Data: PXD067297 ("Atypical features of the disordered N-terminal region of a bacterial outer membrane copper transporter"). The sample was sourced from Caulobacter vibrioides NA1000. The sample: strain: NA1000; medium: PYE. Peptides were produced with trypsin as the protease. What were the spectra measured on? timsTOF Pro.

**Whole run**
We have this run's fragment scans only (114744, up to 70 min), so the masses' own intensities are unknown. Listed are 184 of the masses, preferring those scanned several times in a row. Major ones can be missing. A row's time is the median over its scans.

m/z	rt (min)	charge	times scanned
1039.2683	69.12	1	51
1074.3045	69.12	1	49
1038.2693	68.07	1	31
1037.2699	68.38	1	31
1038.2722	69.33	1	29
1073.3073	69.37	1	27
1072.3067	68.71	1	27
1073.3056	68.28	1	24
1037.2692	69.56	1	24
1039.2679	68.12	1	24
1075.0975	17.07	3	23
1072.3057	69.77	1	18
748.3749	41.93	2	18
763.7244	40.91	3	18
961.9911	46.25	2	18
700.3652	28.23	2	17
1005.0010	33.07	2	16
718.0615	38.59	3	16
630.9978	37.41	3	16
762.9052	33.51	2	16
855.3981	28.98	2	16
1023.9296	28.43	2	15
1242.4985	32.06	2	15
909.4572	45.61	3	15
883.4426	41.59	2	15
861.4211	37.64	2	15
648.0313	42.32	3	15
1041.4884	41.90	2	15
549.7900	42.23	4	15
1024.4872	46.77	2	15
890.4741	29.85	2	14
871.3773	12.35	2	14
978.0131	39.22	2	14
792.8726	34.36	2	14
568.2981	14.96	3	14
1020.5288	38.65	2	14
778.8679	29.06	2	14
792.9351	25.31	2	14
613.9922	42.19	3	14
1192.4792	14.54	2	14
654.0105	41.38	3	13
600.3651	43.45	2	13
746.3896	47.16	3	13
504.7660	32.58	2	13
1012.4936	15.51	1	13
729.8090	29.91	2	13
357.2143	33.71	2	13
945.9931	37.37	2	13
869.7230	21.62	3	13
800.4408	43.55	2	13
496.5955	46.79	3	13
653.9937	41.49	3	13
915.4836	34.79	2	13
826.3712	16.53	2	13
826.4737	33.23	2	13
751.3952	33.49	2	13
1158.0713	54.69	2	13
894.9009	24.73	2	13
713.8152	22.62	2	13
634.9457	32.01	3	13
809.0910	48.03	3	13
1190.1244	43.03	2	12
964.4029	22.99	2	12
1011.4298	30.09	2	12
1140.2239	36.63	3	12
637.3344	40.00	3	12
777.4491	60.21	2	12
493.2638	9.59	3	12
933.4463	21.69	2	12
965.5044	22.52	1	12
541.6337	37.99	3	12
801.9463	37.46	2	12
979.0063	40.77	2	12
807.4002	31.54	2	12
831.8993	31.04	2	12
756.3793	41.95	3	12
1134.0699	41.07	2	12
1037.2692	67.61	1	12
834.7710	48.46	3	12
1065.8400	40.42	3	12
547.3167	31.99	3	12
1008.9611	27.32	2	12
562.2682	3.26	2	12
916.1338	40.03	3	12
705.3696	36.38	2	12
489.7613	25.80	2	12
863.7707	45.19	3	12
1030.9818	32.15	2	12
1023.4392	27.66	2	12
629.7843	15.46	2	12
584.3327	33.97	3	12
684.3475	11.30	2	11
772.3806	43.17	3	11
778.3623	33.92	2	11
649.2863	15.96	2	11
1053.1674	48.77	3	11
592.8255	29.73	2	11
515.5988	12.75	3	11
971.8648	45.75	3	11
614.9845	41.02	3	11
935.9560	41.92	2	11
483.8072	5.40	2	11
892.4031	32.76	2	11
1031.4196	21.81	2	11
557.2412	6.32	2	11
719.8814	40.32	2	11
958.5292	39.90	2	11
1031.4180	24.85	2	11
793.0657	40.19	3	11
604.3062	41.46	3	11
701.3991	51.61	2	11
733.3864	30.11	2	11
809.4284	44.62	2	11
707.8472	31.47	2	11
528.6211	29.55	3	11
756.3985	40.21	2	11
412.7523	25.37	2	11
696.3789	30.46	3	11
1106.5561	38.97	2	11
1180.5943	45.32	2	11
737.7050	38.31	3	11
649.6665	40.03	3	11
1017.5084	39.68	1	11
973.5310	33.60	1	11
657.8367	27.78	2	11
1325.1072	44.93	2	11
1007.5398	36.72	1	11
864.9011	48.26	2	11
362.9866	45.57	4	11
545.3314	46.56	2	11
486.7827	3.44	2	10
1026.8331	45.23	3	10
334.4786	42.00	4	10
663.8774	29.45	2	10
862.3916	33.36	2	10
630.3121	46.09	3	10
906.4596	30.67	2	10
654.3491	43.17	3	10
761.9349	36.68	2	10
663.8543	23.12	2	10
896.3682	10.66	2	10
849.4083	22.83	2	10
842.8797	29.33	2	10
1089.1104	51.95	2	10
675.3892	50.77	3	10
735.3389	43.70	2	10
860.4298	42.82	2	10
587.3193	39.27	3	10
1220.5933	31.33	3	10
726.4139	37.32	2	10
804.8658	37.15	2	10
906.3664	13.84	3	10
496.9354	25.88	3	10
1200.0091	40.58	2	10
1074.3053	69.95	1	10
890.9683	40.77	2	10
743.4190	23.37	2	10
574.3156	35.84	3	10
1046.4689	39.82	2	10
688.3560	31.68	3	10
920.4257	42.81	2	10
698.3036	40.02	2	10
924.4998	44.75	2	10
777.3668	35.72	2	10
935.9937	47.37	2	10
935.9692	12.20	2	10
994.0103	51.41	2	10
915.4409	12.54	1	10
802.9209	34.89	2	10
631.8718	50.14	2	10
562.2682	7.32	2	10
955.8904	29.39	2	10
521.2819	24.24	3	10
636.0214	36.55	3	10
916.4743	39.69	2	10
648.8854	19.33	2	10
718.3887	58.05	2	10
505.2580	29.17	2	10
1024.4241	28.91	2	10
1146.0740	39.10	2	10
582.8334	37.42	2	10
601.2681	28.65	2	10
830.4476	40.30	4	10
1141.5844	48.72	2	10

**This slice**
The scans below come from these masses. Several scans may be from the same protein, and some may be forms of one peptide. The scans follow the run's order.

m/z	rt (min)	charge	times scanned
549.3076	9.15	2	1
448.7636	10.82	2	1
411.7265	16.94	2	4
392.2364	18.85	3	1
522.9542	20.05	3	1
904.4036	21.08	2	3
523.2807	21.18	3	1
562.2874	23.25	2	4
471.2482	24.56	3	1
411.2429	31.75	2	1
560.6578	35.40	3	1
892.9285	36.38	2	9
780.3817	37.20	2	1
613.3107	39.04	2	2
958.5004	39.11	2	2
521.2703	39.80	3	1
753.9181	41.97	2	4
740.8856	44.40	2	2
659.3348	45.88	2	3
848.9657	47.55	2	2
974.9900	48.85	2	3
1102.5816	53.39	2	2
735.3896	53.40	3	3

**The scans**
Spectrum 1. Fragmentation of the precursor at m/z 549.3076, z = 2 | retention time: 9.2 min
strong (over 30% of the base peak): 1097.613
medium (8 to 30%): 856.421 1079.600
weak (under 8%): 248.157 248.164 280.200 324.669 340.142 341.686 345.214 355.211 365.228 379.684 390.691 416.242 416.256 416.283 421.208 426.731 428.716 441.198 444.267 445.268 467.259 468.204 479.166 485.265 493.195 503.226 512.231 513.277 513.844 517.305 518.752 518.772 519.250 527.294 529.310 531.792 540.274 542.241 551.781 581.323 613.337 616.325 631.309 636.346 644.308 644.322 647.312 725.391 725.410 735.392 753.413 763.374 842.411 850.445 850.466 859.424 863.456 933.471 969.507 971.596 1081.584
Identified fragments:
  248.16 y2
  345.21 y3
  416.26 y4
  517.31 y5
  725.39 y7
  856.42 y8
  428.72 y8(2+)
  969.51 y9
  485.27 y9(2+)
  444.27 b4
  581.32 b5
  341.69 b6(2+)
  753.41 b7
  850.47 b8
  636.35 y6-18
  355.21 b3-18
  735.39 b7-18
  467.26 b9-18(2+)
  725.41 a7
  1097.61 prec
  340.14 internal MAH
Interpretation: KLMAHTAPTK, probability 99%
Protein: Aspartyl protease (CCNA_03098, A0A0H3CDY0)

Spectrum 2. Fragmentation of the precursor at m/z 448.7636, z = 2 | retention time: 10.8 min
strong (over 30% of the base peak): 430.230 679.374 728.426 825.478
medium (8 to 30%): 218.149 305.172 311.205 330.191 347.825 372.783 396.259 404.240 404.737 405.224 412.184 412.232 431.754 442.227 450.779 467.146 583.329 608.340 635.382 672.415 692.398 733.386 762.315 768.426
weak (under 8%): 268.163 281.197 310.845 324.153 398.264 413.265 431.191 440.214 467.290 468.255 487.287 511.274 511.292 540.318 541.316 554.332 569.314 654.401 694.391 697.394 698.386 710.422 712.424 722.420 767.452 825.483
Identified fragments:
  218.15 y2
  430.23 y4
  728.43 y7
  825.48 y8
  467.29 b5
  679.37 b7
  540.32 y5-18
  710.42 y7-18
  404.24 y8-18(2+)
  404.74 y8-17(2+)
  733.39 b8-17
  268.16 internal PGL
  396.26 internal PGLK
  608.34 internal PGLKPD
Interpretation: APGLKPDAK, probability 95%
Protein: Aspartyl protease (CCNA_03098, A0A0H3CDY0)

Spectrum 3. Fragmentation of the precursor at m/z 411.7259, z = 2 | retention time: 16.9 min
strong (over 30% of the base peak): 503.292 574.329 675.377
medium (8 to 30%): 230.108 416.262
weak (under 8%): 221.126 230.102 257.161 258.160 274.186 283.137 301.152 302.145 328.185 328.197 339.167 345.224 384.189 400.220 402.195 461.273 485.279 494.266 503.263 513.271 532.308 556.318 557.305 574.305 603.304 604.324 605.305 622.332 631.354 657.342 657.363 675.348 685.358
Identified fragments:
  274.19 y2
  345.22 y3
  416.26 y4
  503.29 y5
  574.33 y6
  675.38 y7
  257.16 y2-17
  328.20 y3-17
  485.28 y5-18
  556.32 y6-18
  557.31 y6-17
  657.36 y7-18
  221.13 a2
  301.15 internal ASAA
Interpretation: FTASAAVR, probability 99%
Protein: TonB-dependent outer membrane receptor (CCNA_01738, A0A0H3C848)

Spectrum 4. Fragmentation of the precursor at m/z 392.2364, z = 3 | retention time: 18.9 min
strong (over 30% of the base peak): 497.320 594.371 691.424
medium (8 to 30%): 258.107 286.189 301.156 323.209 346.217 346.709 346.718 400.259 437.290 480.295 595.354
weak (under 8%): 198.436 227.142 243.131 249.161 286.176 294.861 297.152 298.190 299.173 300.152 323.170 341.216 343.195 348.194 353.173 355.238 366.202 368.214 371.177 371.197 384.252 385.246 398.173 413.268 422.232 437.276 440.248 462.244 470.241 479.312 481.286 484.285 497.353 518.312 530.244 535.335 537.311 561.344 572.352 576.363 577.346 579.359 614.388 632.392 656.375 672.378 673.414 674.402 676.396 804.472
Identified fragments:
  400.26 y3
  497.32 y4
  249.16 y4(2+)
  594.37 y5
  691.42 y6
  346.22 y6(2+)
  243.13 b2
  300.15 b3
  371.20 b4
  484.29 b5
  286.19 y2-17
  479.31 y4-18
  480.30 y4-17
  577.35 y5-17
  674.40 y6-17
  343.20 a4
  258.11 internal EGA
  323.21 internal PPK
Interpretation: IEGAIPPPPKR, probability 99%
Protein: Phosphonates transport system permease protein phnE (CCNA_00368, A0A0H3C553)

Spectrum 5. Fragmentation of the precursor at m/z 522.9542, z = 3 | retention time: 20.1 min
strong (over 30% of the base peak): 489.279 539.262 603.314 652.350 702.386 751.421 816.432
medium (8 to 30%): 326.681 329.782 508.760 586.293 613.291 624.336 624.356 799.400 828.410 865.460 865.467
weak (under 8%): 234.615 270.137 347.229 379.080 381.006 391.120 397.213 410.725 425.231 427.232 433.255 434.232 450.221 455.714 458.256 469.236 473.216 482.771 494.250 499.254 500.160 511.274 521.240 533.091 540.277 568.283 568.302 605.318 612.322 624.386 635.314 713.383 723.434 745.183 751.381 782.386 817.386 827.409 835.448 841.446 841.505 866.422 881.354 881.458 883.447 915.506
Identified fragments:
  489.28 y5
  603.31 y6
  702.39 y7
  816.43 y8
  915.51 y9
  458.26 y9(2+)
  425.23 y13(3+)
  234.62 b4(2+)
  539.26 b5
  270.14 b5(2+)
  652.35 b6
  326.68 b6(2+)
  751.42 b7
  865.47 b8
  482.77 b9(2+)
  568.30 b11(2+)
  586.29 y6-17
  799.40 y8-17
  450.22 b4-18
  635.31 b6-17
  511.27 a5
  624.36 a6
  427.23 internal VNVN
Interpretation: RHSSALVNVNGSIGR, probability 99%
Protein: TonB-dependent outer membrane receptor (CCNA_01738, A0A0H3C848)

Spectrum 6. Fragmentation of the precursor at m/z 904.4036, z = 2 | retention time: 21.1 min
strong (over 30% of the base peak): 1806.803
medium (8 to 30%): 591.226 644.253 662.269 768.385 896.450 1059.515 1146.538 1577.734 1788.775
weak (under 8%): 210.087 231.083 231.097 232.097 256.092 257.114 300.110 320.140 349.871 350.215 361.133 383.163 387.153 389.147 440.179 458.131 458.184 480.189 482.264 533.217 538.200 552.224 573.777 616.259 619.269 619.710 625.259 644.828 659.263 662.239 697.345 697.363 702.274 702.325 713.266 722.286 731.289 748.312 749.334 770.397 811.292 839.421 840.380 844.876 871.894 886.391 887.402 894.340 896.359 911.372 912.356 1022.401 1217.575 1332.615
Identified fragments:
  482.26 y4
  697.35 y6
  768.39 y7
  839.42 y8
  896.45 y9
  1059.52 y10
  1146.54 y11
  573.78 y11(2+)
  1217.58 y12
  1332.62 y13
  702.33 y14(2+)
  1577.73 y16
  231.10 b2
  591.23 b6
  662.27 b7
  912.36 b9
  844.88 y17-18(2+)
  387.15 b4-18
  458.18 b5-18
  644.25 b7-18
  731.29 b8-18
  894.34 b9-18
  1022.40 b11-18
  361.13 internal SSAN(+0.98)
Interpretation: TESSAN(+0.98)ASYGAASQTSFK, probability 99%
Protein: TonB-dependent outer membrane receptor (CCNA_01738, A0A0H3C848)

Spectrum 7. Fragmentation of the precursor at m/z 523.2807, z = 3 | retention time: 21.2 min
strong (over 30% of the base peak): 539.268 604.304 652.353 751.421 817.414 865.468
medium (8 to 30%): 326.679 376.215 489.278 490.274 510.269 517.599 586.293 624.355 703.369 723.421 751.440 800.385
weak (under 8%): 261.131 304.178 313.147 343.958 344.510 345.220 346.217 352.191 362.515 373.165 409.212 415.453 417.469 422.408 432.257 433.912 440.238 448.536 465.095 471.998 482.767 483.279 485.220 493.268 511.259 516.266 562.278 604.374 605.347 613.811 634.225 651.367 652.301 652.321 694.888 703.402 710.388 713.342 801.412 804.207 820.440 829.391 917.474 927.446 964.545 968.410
Compared with scan 5, the neutral mass is about 0.98 Da heavier. Recurring here: that scan's b5, b6, b6(2+), b7, b8, b9(2+) and y5. Shifted by that mass: scan 5's y6 to 604.30, y7 to 703.37, y8 to 817.41.
Identified fragments:
  345.22 y3
  432.26 y4
  489.28 y5
  604.30 y6
  703.37 y7
  352.19 y7(2+)
  817.41 y8
  409.21 y8(2+)
  539.27 b5
  652.35 b6
  326.68 b6(2+)
  751.42 b7
  376.22 b7(2+)
  865.47 b8
  964.55 b9
  482.77 b9(2+)
  586.29 y6-18
  800.39 y8-17
  261.13 b5-18(2+)
  624.36 a6
  517.60 prec-17(3+)
Interpretation: RHSSALVNVN(+0.98)GSIGR, probability 99%
Protein: TonB-dependent outer membrane receptor (CCNA_01738, A0A0H3C848)

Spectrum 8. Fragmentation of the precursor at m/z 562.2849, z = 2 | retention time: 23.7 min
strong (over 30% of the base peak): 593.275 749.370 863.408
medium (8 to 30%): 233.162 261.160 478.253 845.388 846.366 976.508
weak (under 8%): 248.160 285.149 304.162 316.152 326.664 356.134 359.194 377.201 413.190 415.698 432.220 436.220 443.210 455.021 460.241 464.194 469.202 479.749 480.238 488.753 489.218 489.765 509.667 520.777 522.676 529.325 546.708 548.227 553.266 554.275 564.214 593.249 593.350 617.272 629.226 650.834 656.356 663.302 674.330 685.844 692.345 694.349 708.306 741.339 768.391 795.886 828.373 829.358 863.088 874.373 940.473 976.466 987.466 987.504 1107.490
Identified fragments:
  248.16 y2
  377.20 y3
  478.25 y4
  593.28 y5
  692.35 y6
  749.37 y7
  863.41 y8
  976.51 y9
  488.75 y9(2+)
  261.16 b2
  432.22 b4
  359.19 y3-18
  460.24 y4-18
  674.33 y6-18
  845.39 y8-18
  479.75 y9-18(2+)
  480.24 y9-17(2+)
  233.16 a2
  316.15 internal VDT
Interpretation: FLNGVDTETK, probability 99%
Protein: TonB-dependent outer membrane receptor (CCNA_01738, A0A0H3C848)

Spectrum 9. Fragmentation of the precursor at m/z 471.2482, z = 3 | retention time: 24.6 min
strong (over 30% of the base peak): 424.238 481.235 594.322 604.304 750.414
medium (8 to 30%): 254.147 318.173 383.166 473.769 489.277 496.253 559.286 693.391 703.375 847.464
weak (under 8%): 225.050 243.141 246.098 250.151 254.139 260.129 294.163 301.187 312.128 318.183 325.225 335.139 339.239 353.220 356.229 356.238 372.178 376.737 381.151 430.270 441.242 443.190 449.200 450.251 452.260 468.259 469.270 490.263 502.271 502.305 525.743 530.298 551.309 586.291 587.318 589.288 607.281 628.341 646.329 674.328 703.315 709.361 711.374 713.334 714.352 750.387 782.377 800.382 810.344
Relative to scan 7, this peptide measures about 156.10 Da lighter. Recurring here: that scan's y5, y6 and y7. Moved by the same mass: that scan's b5 to 383.17 (b4 here), b6 to 496.25 (b5 here), b8 to 709.36 (b7 here).
Identified fragments:
  489.28 y5
  604.30 y6
  703.38 y7
  594.32 y12(2+)
  312.13 b3
  383.17 b4
  496.25 b5
  709.36 b7
  586.29 y6-18
  800.38 y8-17
  525.74 b11-17(2+)
  468.26 a5
Interpretation: HSSALVNVN(+0.98)GSIGR, probability 99%
Protein: TonB-dependent outer membrane receptor (CCNA_01738, A0A0H3C848)

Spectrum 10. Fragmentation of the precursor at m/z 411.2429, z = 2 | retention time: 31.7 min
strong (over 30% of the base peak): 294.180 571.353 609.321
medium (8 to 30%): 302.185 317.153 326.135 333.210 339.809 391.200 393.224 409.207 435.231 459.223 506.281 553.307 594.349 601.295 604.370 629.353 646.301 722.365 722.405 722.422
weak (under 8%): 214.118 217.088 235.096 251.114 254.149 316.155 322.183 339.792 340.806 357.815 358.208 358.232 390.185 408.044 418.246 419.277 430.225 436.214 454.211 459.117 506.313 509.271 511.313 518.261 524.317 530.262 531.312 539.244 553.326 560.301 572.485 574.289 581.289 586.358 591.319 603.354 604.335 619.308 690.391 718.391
Identified fragments:
  294.18 y2
  409.21 y3
  609.32 y5
  722.41 y6
  391.20 y3-18
  591.32 y5-18
Interpretation: VLTVDFK, probability 65%
Protein: Aspartyl protease (CCNA_03098, A0A0H3CDY0), if the peptide is right

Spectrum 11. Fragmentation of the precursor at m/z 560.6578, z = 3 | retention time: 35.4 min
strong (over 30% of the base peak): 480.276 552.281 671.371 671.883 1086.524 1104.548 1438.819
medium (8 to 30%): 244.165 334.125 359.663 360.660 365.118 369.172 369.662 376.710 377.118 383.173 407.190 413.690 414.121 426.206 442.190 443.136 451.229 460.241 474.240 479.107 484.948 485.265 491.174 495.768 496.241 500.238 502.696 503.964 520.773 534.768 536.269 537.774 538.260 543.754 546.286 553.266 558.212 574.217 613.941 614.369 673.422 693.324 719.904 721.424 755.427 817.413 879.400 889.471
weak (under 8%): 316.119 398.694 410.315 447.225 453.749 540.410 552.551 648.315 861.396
Identified fragments:
  671.37 y12(2+)
  1438.82 y13
  719.90 y13(2+)
  480.28 y13(3+)
  755.43 y14(2+)
Interpretation: GLAPDQTLVLVNGARR, probability 60%
Protein: TonB-dependent outer membrane receptor (CCNA_01738, A0A0H3C848), if the peptide is right

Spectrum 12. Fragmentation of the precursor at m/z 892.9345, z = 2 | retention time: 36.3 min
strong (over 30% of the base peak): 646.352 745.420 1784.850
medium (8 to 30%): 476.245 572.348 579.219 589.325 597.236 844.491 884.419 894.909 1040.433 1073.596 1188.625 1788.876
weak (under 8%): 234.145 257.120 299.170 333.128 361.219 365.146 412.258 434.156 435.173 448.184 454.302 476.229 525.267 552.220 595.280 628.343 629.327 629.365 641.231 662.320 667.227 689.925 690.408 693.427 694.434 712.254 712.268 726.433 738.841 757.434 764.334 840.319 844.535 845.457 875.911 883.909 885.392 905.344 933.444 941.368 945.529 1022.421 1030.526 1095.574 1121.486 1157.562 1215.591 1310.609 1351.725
Identified fragments:
  361.22 y3
  476.25 y4
  589.33 y5
  646.35 y6
  745.42 y7
  844.49 y8
  945.53 y9
  1073.60 y10
  1188.63 y11
  333.13 b4
  597.24 b6
  712.25 b7
  840.32 b8
  941.37 b9
  1040.43 b10
  628.34 y6-18
  629.33 y6-17
  579.22 b6-18
  1022.42 b10-18
  1121.49 b11-18
  883.91 prec-18(2+)
  884.42 prec-17(2+)
  1784.85 prec
Interpretation: SGGMTYDQTVVGLDVSR, probability 90%
Protein: TonB-dependent outer membrane receptor (CCNA_01738, A0A0H3C848)

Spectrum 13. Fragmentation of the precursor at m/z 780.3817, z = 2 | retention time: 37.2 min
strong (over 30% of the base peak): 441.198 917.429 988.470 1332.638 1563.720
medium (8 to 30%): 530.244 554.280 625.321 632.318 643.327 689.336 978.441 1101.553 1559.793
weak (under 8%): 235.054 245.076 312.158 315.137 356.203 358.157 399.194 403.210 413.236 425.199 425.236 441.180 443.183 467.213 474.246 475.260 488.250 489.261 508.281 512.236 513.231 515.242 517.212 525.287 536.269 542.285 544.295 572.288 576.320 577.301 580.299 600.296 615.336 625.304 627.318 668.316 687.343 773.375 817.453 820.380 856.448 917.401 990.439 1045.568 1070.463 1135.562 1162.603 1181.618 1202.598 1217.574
Identified fragments:
  403.21 y3
  474.25 y4
  632.32 y6
  689.34 y7
  820.38 y8
  917.43 y9
  988.47 y10
  1101.55 y11
  1202.60 y12
  245.08 b2
  358.16 b3
  572.29 b5
  643.33 b6
  441.20 b4-18
  554.28 b5-18
  625.32 b6-18
  544.30 a5
  615.34 a6
Interpretation: EDLTIAPMGGTAPMR, probability 99%
Protein: Aspartyl protease (CCNA_03098, A0A0H3CDY0)
Probable second peptide in the scan: SVQEAVELQTAWAK/2 at m/z 780.40, with y4 475.26, b5 515.24, y7 817.45, y9 1045.57

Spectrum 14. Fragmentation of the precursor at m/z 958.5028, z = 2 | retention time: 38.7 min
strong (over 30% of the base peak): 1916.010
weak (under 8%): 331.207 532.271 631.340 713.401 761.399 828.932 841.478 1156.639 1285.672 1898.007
Identified fragments:
  331.21 y3
  713.40 y7
  841.48 y8
  1156.64 y11
  1285.67 y12
  532.27 b5
  631.34 b6
  1916.01 prec
Interpretation: LFAEAVESIDKGPVEGVR, probability 90%
Protein: Phosphonates transport system permease protein phnE (CCNA_00368, A0A0H3C553)

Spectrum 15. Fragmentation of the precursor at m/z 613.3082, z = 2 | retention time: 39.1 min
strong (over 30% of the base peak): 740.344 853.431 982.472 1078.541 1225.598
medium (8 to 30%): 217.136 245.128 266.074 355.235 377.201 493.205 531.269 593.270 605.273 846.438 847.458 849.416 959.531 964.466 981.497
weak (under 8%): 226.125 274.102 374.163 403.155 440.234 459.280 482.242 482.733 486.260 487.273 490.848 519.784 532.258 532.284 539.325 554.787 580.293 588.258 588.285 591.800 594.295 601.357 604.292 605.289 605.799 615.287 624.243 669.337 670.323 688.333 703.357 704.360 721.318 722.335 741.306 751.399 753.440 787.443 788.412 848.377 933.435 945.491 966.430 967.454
Identified fragments:
  377.20 y3
  593.27 y5
  740.34 y6
  853.43 y7
  981.50 y8
  1078.54 y9
  245.13 b2
  849.42 b7
  722.34 y6-18
  964.47 y8-17
  482.24 y8-18(2+)
  482.73 y8-17(2+)
  531.27 y9-17(2+)
  933.44 b8-17
  217.14 a2
  604.29 prec-18(2+)
Interpretation: FPQLFTDTEK, probability 99%
Protein: Phosphonates transport system permease protein phnE (CCNA_00368, A0A0H3C553)

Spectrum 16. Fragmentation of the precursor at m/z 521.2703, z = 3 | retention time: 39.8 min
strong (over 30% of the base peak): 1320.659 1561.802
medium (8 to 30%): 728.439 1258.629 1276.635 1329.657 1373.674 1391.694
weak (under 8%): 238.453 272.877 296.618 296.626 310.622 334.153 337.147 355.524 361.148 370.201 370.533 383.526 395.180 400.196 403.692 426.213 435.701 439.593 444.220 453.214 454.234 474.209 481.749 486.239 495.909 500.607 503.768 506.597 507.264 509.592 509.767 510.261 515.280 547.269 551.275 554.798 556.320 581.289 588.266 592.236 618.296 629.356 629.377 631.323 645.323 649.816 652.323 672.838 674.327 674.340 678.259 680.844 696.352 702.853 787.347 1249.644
Identified fragments: no ion series assigned
Interpretation: unidentified

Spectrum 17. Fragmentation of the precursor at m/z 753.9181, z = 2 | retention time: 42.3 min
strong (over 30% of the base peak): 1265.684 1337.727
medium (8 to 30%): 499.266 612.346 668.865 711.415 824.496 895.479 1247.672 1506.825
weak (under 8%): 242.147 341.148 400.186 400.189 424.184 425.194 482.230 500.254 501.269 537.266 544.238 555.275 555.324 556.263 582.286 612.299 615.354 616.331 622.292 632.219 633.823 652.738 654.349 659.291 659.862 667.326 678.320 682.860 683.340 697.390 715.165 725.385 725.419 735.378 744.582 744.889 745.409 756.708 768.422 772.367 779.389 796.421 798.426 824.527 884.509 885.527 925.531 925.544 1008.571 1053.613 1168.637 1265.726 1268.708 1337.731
Identified fragments:
  400.19 y4
  499.27 y5
  612.35 y6
  711.42 y7
  824.50 y8
  925.54 y9
  1053.61 y10
  1168.64 y11
  1265.68 y12
  668.87 y13(2+)
  725.42 y14(2+)
  242.15 b3
  582.29 b6
  683.34 b7
  796.42 b8
  895.48 b9
  1008.57 b10
  482.23 y5-17
  1247.67 y12-18
  659.86 y13-18(2+)
  779.39 b8-17
  768.42 a8
  745.41 prec-17(2+)
  1506.83 prec
  341.15 internal PDQ
  555.28 internal PDQTL
  654.35 internal PDQTLV
Interpretation: GLAPDQTLVLVN(-17.03)GAR, probability 70%
Protein: TonB-dependent outer membrane receptor (CCNA_01738, A0A0H3C848), if the peptide is right

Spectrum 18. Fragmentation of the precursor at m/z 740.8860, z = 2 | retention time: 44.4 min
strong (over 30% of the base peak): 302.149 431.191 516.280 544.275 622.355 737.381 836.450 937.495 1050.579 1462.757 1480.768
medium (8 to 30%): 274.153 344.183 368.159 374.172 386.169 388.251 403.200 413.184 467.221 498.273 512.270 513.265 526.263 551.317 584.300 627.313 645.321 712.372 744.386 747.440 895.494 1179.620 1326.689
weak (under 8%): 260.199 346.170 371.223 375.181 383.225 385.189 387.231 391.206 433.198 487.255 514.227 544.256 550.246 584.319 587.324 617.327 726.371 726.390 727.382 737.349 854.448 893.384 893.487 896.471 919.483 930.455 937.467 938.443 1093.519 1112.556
Identified fragments:
  260.20 y2
  388.25 y3
  551.32 y4
  622.36 y5
  737.38 y6
  836.45 y7
  937.50 y8
  1050.58 y9
  1179.62 y10
  1326.69 y11
  712.37 y12(2+)
  302.15 b3
  431.19 b4
  544.28 b5
  645.32 b6
  744.39 b7
  930.46 b9
  1093.52 b10
  919.48 y8-18
  413.18 b4-18
  526.26 b5-18
  627.31 b6-18
  274.15 a3
  403.20 a4
  516.28 a5
  617.33 a6
  1480.77 prec
  344.18 internal ELT
  374.17 internal PFE
  487.26 internal PFEL
Interpretation: GPFELTVDAYQIK, probability 99%
Protein: TonB-dependent outer membrane receptor (CCNA_01738, A0A0H3C848)

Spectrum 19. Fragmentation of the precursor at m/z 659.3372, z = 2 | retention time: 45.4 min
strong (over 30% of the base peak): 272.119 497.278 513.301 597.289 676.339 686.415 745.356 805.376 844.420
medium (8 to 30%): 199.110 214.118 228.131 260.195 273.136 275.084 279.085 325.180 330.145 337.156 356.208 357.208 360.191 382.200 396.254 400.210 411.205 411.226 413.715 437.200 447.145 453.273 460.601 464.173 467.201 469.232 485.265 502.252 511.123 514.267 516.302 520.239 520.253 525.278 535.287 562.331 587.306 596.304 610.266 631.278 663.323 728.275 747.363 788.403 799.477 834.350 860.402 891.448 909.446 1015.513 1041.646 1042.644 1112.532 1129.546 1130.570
Identified fragments:
  513.30 y5
  272.12 b3
  676.34 b7
  805.38 b8
  1015.51 b10
  1129.55 b11
  1112.53 b11-17
Interpretation: GVDIGAYEPLNVA, probability 65%
Protein: TonB-dependent outer membrane receptor (CCNA_01738, A0A0H3C848), if the peptide is right

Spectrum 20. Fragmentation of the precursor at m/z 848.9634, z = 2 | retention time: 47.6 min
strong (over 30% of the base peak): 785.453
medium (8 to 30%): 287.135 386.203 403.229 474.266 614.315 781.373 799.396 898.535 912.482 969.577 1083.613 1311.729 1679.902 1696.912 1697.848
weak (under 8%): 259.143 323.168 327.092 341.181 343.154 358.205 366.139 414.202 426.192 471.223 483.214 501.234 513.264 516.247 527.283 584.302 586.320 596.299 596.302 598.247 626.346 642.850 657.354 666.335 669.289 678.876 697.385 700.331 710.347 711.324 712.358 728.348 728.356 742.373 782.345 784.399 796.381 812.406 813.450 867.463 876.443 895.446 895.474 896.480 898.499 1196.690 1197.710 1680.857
Identified fragments:
  403.23 y3
  474.27 y4
  785.45 y7
  898.54 y8
  969.58 y9
  1083.61 y10
  1196.69 y11
  1311.73 y12
  287.14 b4
  386.20 b5
  501.23 b6
  614.32 b7
  728.36 b8
  799.40 b9
  912.48 b10
  697.39 y13-17(2+)
  483.21 b6-18
  596.30 b7-18
  710.35 b8-18
  711.32 b8-17
  895.45 b10-17
  586.32 a7
  1696.91 prec
Interpretation: GSAAVDLNAIPTIALDR, probability 99%
Protein: TonB-dependent outer membrane receptor (CCNA_01738, A0A0H3C848)

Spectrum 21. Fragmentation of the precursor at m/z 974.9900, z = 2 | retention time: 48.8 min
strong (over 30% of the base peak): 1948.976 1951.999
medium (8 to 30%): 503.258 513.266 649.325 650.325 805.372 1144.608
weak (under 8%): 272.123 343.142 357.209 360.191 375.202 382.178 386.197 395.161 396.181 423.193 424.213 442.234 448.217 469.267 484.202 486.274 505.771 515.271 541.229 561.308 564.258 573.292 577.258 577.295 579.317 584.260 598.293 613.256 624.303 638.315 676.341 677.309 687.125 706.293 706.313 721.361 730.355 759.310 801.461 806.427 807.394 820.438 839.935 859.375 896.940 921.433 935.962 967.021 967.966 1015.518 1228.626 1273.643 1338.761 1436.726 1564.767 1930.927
Identified fragments:
  375.20 y3
  503.26 y5
  650.33 y6
  721.36 y7
  820.44 y8
  1144.61 y11
  1273.64 y12
  1436.73 y13
  1564.77 y15
  896.94 y17(2+)
  272.12 b3
  442.23 b5
  513.27 b6
  676.34 b7
  805.37 b8
  1015.52 b10
  1228.63 b12
  515.27 y10-18(2+)
  424.21 b5-18
  1948.98 prec
Interpretation: GVDIGAYEPLNVAFGAEAR, probability 99%
Protein: TonB-dependent outer membrane receptor (CCNA_01738, A0A0H3C848)

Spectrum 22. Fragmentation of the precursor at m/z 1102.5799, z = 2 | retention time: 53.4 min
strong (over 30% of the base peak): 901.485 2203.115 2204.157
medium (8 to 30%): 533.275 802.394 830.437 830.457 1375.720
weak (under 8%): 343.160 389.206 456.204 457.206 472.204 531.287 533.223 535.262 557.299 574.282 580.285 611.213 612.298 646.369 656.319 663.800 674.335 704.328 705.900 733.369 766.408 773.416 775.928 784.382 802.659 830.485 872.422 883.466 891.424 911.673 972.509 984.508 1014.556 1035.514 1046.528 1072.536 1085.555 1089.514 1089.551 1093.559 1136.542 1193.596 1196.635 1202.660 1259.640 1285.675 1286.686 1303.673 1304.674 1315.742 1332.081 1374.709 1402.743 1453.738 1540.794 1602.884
Identified fragments:
  533.28 y4
  646.37 y5
  830.46 y7
  901.49 y8
  1014.56 y9
  1202.66 y11
  1315.74 y12
  1402.74 y13
  674.34 b7
  802.39 b8
  1089.55 b11
  1303.67 b13
  1374.71 b14
  883.47 y8-18
  343.16 b4-18
  472.20 b5-18
  656.32 b7-18
  784.38 b8-18
  984.51 b10-18
  1072.54 b11-17
  1285.68 b13-18
  1453.74 b15-18
  1540.79 b16-18
  1093.56 prec-18(2+)
  2204.16 prec
  389.21 internal SLST
  1286.69 b13-18+i
  1304.67 b13+i
Interpretation: TGTTELAQSLSTLAPSINFPR, probability 99%
Protein: TonB-dependent outer membrane receptor (CCNA_01738, A0A0H3C848)

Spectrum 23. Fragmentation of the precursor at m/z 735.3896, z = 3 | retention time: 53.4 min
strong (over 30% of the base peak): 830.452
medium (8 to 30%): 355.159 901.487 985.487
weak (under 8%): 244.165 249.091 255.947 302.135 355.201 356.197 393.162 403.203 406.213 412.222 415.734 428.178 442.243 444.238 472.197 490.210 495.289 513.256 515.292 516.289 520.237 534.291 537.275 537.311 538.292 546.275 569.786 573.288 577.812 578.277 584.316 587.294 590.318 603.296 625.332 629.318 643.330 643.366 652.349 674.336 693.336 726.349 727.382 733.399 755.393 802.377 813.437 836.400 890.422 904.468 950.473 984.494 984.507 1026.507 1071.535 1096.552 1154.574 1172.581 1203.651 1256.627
Same neutral mass as scan 22, in a different charge state and at about the same time. Shared peaks include that scan's b7, y7 and y8.
Identified fragments:
  733.40 y6
  830.45 y7
  415.73 y7(2+)
  901.49 y8
  490.21 b5
  603.30 b6
  674.34 b7
  813.44 y7-17
  442.24 y8-18(2+)
  472.20 b5-18
  984.49 b10-18
  985.49 b10-17
  1071.54 b11-18
  1172.58 b12-18
  412.22 internal PSIN
Interpretation: TGTTELAQSLSTLAPSINFPR, probability 90%
Protein: TonB-dependent outer membrane receptor (CCNA_01738, A0A0H3C848)

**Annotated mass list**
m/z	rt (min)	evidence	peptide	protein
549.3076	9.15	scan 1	KLMAHTAPTK	Aspartyl protease (A0A0H3CDY0)
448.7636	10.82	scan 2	APGLKPDAK	Aspartyl protease (A0A0H3CDY0)
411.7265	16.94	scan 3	FTASAAVR	TonB-dependent outer membrane receptor (A0A0H3C848)
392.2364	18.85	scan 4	IEGAIPPPPKR	Phosphonates transport system permease protein phnE (A0A0H3C553)
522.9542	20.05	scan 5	RHSSALVNVNGSIGR	TonB-dependent outer membrane receptor (A0A0H3C848)
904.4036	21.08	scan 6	TESSAN(+0.98)ASYGAASQTSFK	TonB-dependent outer membrane receptor (A0A0H3C848)
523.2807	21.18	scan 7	RHSSALVNVN(+0.98)GSIGR	TonB-dependent outer membrane receptor (A0A0H3C848)
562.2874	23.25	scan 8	FLNGVDTETK	TonB-dependent outer membrane receptor (A0A0H3C848)
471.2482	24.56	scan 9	HSSALVNVN(+0.98)GSIGR	TonB-dependent outer membrane receptor (A0A0H3C848)
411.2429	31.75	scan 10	VLTVDFK (uncertain)	Aspartyl protease (A0A0H3CDY0), if the peptide is right
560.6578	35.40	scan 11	GLAPDQTLVLVNGARR (uncertain)	TonB-dependent outer membrane receptor (A0A0H3C848), if the peptide is right
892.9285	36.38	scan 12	SGGMTYDQTVVGLDVSR	TonB-dependent outer membrane receptor (A0A0H3C848)
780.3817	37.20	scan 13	EDLTIAPMGGTAPMR	Aspartyl protease (A0A0H3CDY0)
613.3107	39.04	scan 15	FPQLFTDTEK	Phosphonates transport system permease protein phnE (A0A0H3C553)
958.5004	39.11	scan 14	LFAEAVESIDKGPVEGVR	Phosphonates transport system permease protein phnE (A0A0H3C553)
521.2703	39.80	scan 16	not assigned	-
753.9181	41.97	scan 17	GLAPDQTLVLVN(-17.03)GAR (uncertain)	TonB-dependent outer membrane receptor (A0A0H3C848), if the peptide is right
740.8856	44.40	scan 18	GPFELTVDAYQIK	TonB-dependent outer membrane receptor (A0A0H3C848)
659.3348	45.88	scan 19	GVDIGAYEPLNVA (uncertain)	TonB-dependent outer membrane receptor (A0A0H3C848), if the peptide is right
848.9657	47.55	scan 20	GSAAVDLNAIPTIALDR	TonB-dependent outer membrane receptor (A0A0H3C848)
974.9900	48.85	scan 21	GVDIGAYEPLNVAFGAEAR	TonB-dependent outer membrane receptor (A0A0H3C848)
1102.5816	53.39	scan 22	TGTTELAQSLSTLAPSINFPR	TonB-dependent outer membrane receptor (A0A0H3C848)
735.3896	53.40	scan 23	TGTTELAQSLSTLAPSINFPR	TonB-dependent outer membrane receptor (A0A0H3C848)

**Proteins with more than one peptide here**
- Scans 1, 2 and 13: 3 peptides of Aspartyl protease (CCNA_03098, A0A0H3CDY0). These scans cover residues 29-43, 97-105 and 244-253 of its 316 residues. Scan 10 may belong here too.
- Scans 3, 5, 6, 7, 8, 9, 12, 18, 20, 21, 22 and 23: 10 peptides of TonB-dependent outer membrane receptor (CCNA_01738, A0A0H3C848). These scans cover residues 66-86, 118-149, 358-411, 470-477, 576-588 and 627-636 of its 809 residues. Scans 11, 17 and 19 may belong here too.
- Scans 4, 14 and 15: 3 peptides of Phosphonates transport system permease protein phnE (CCNA_00368, A0A0H3C553). These scans cover residues 8-18, 49-58 and 171-188 of its 278 residues.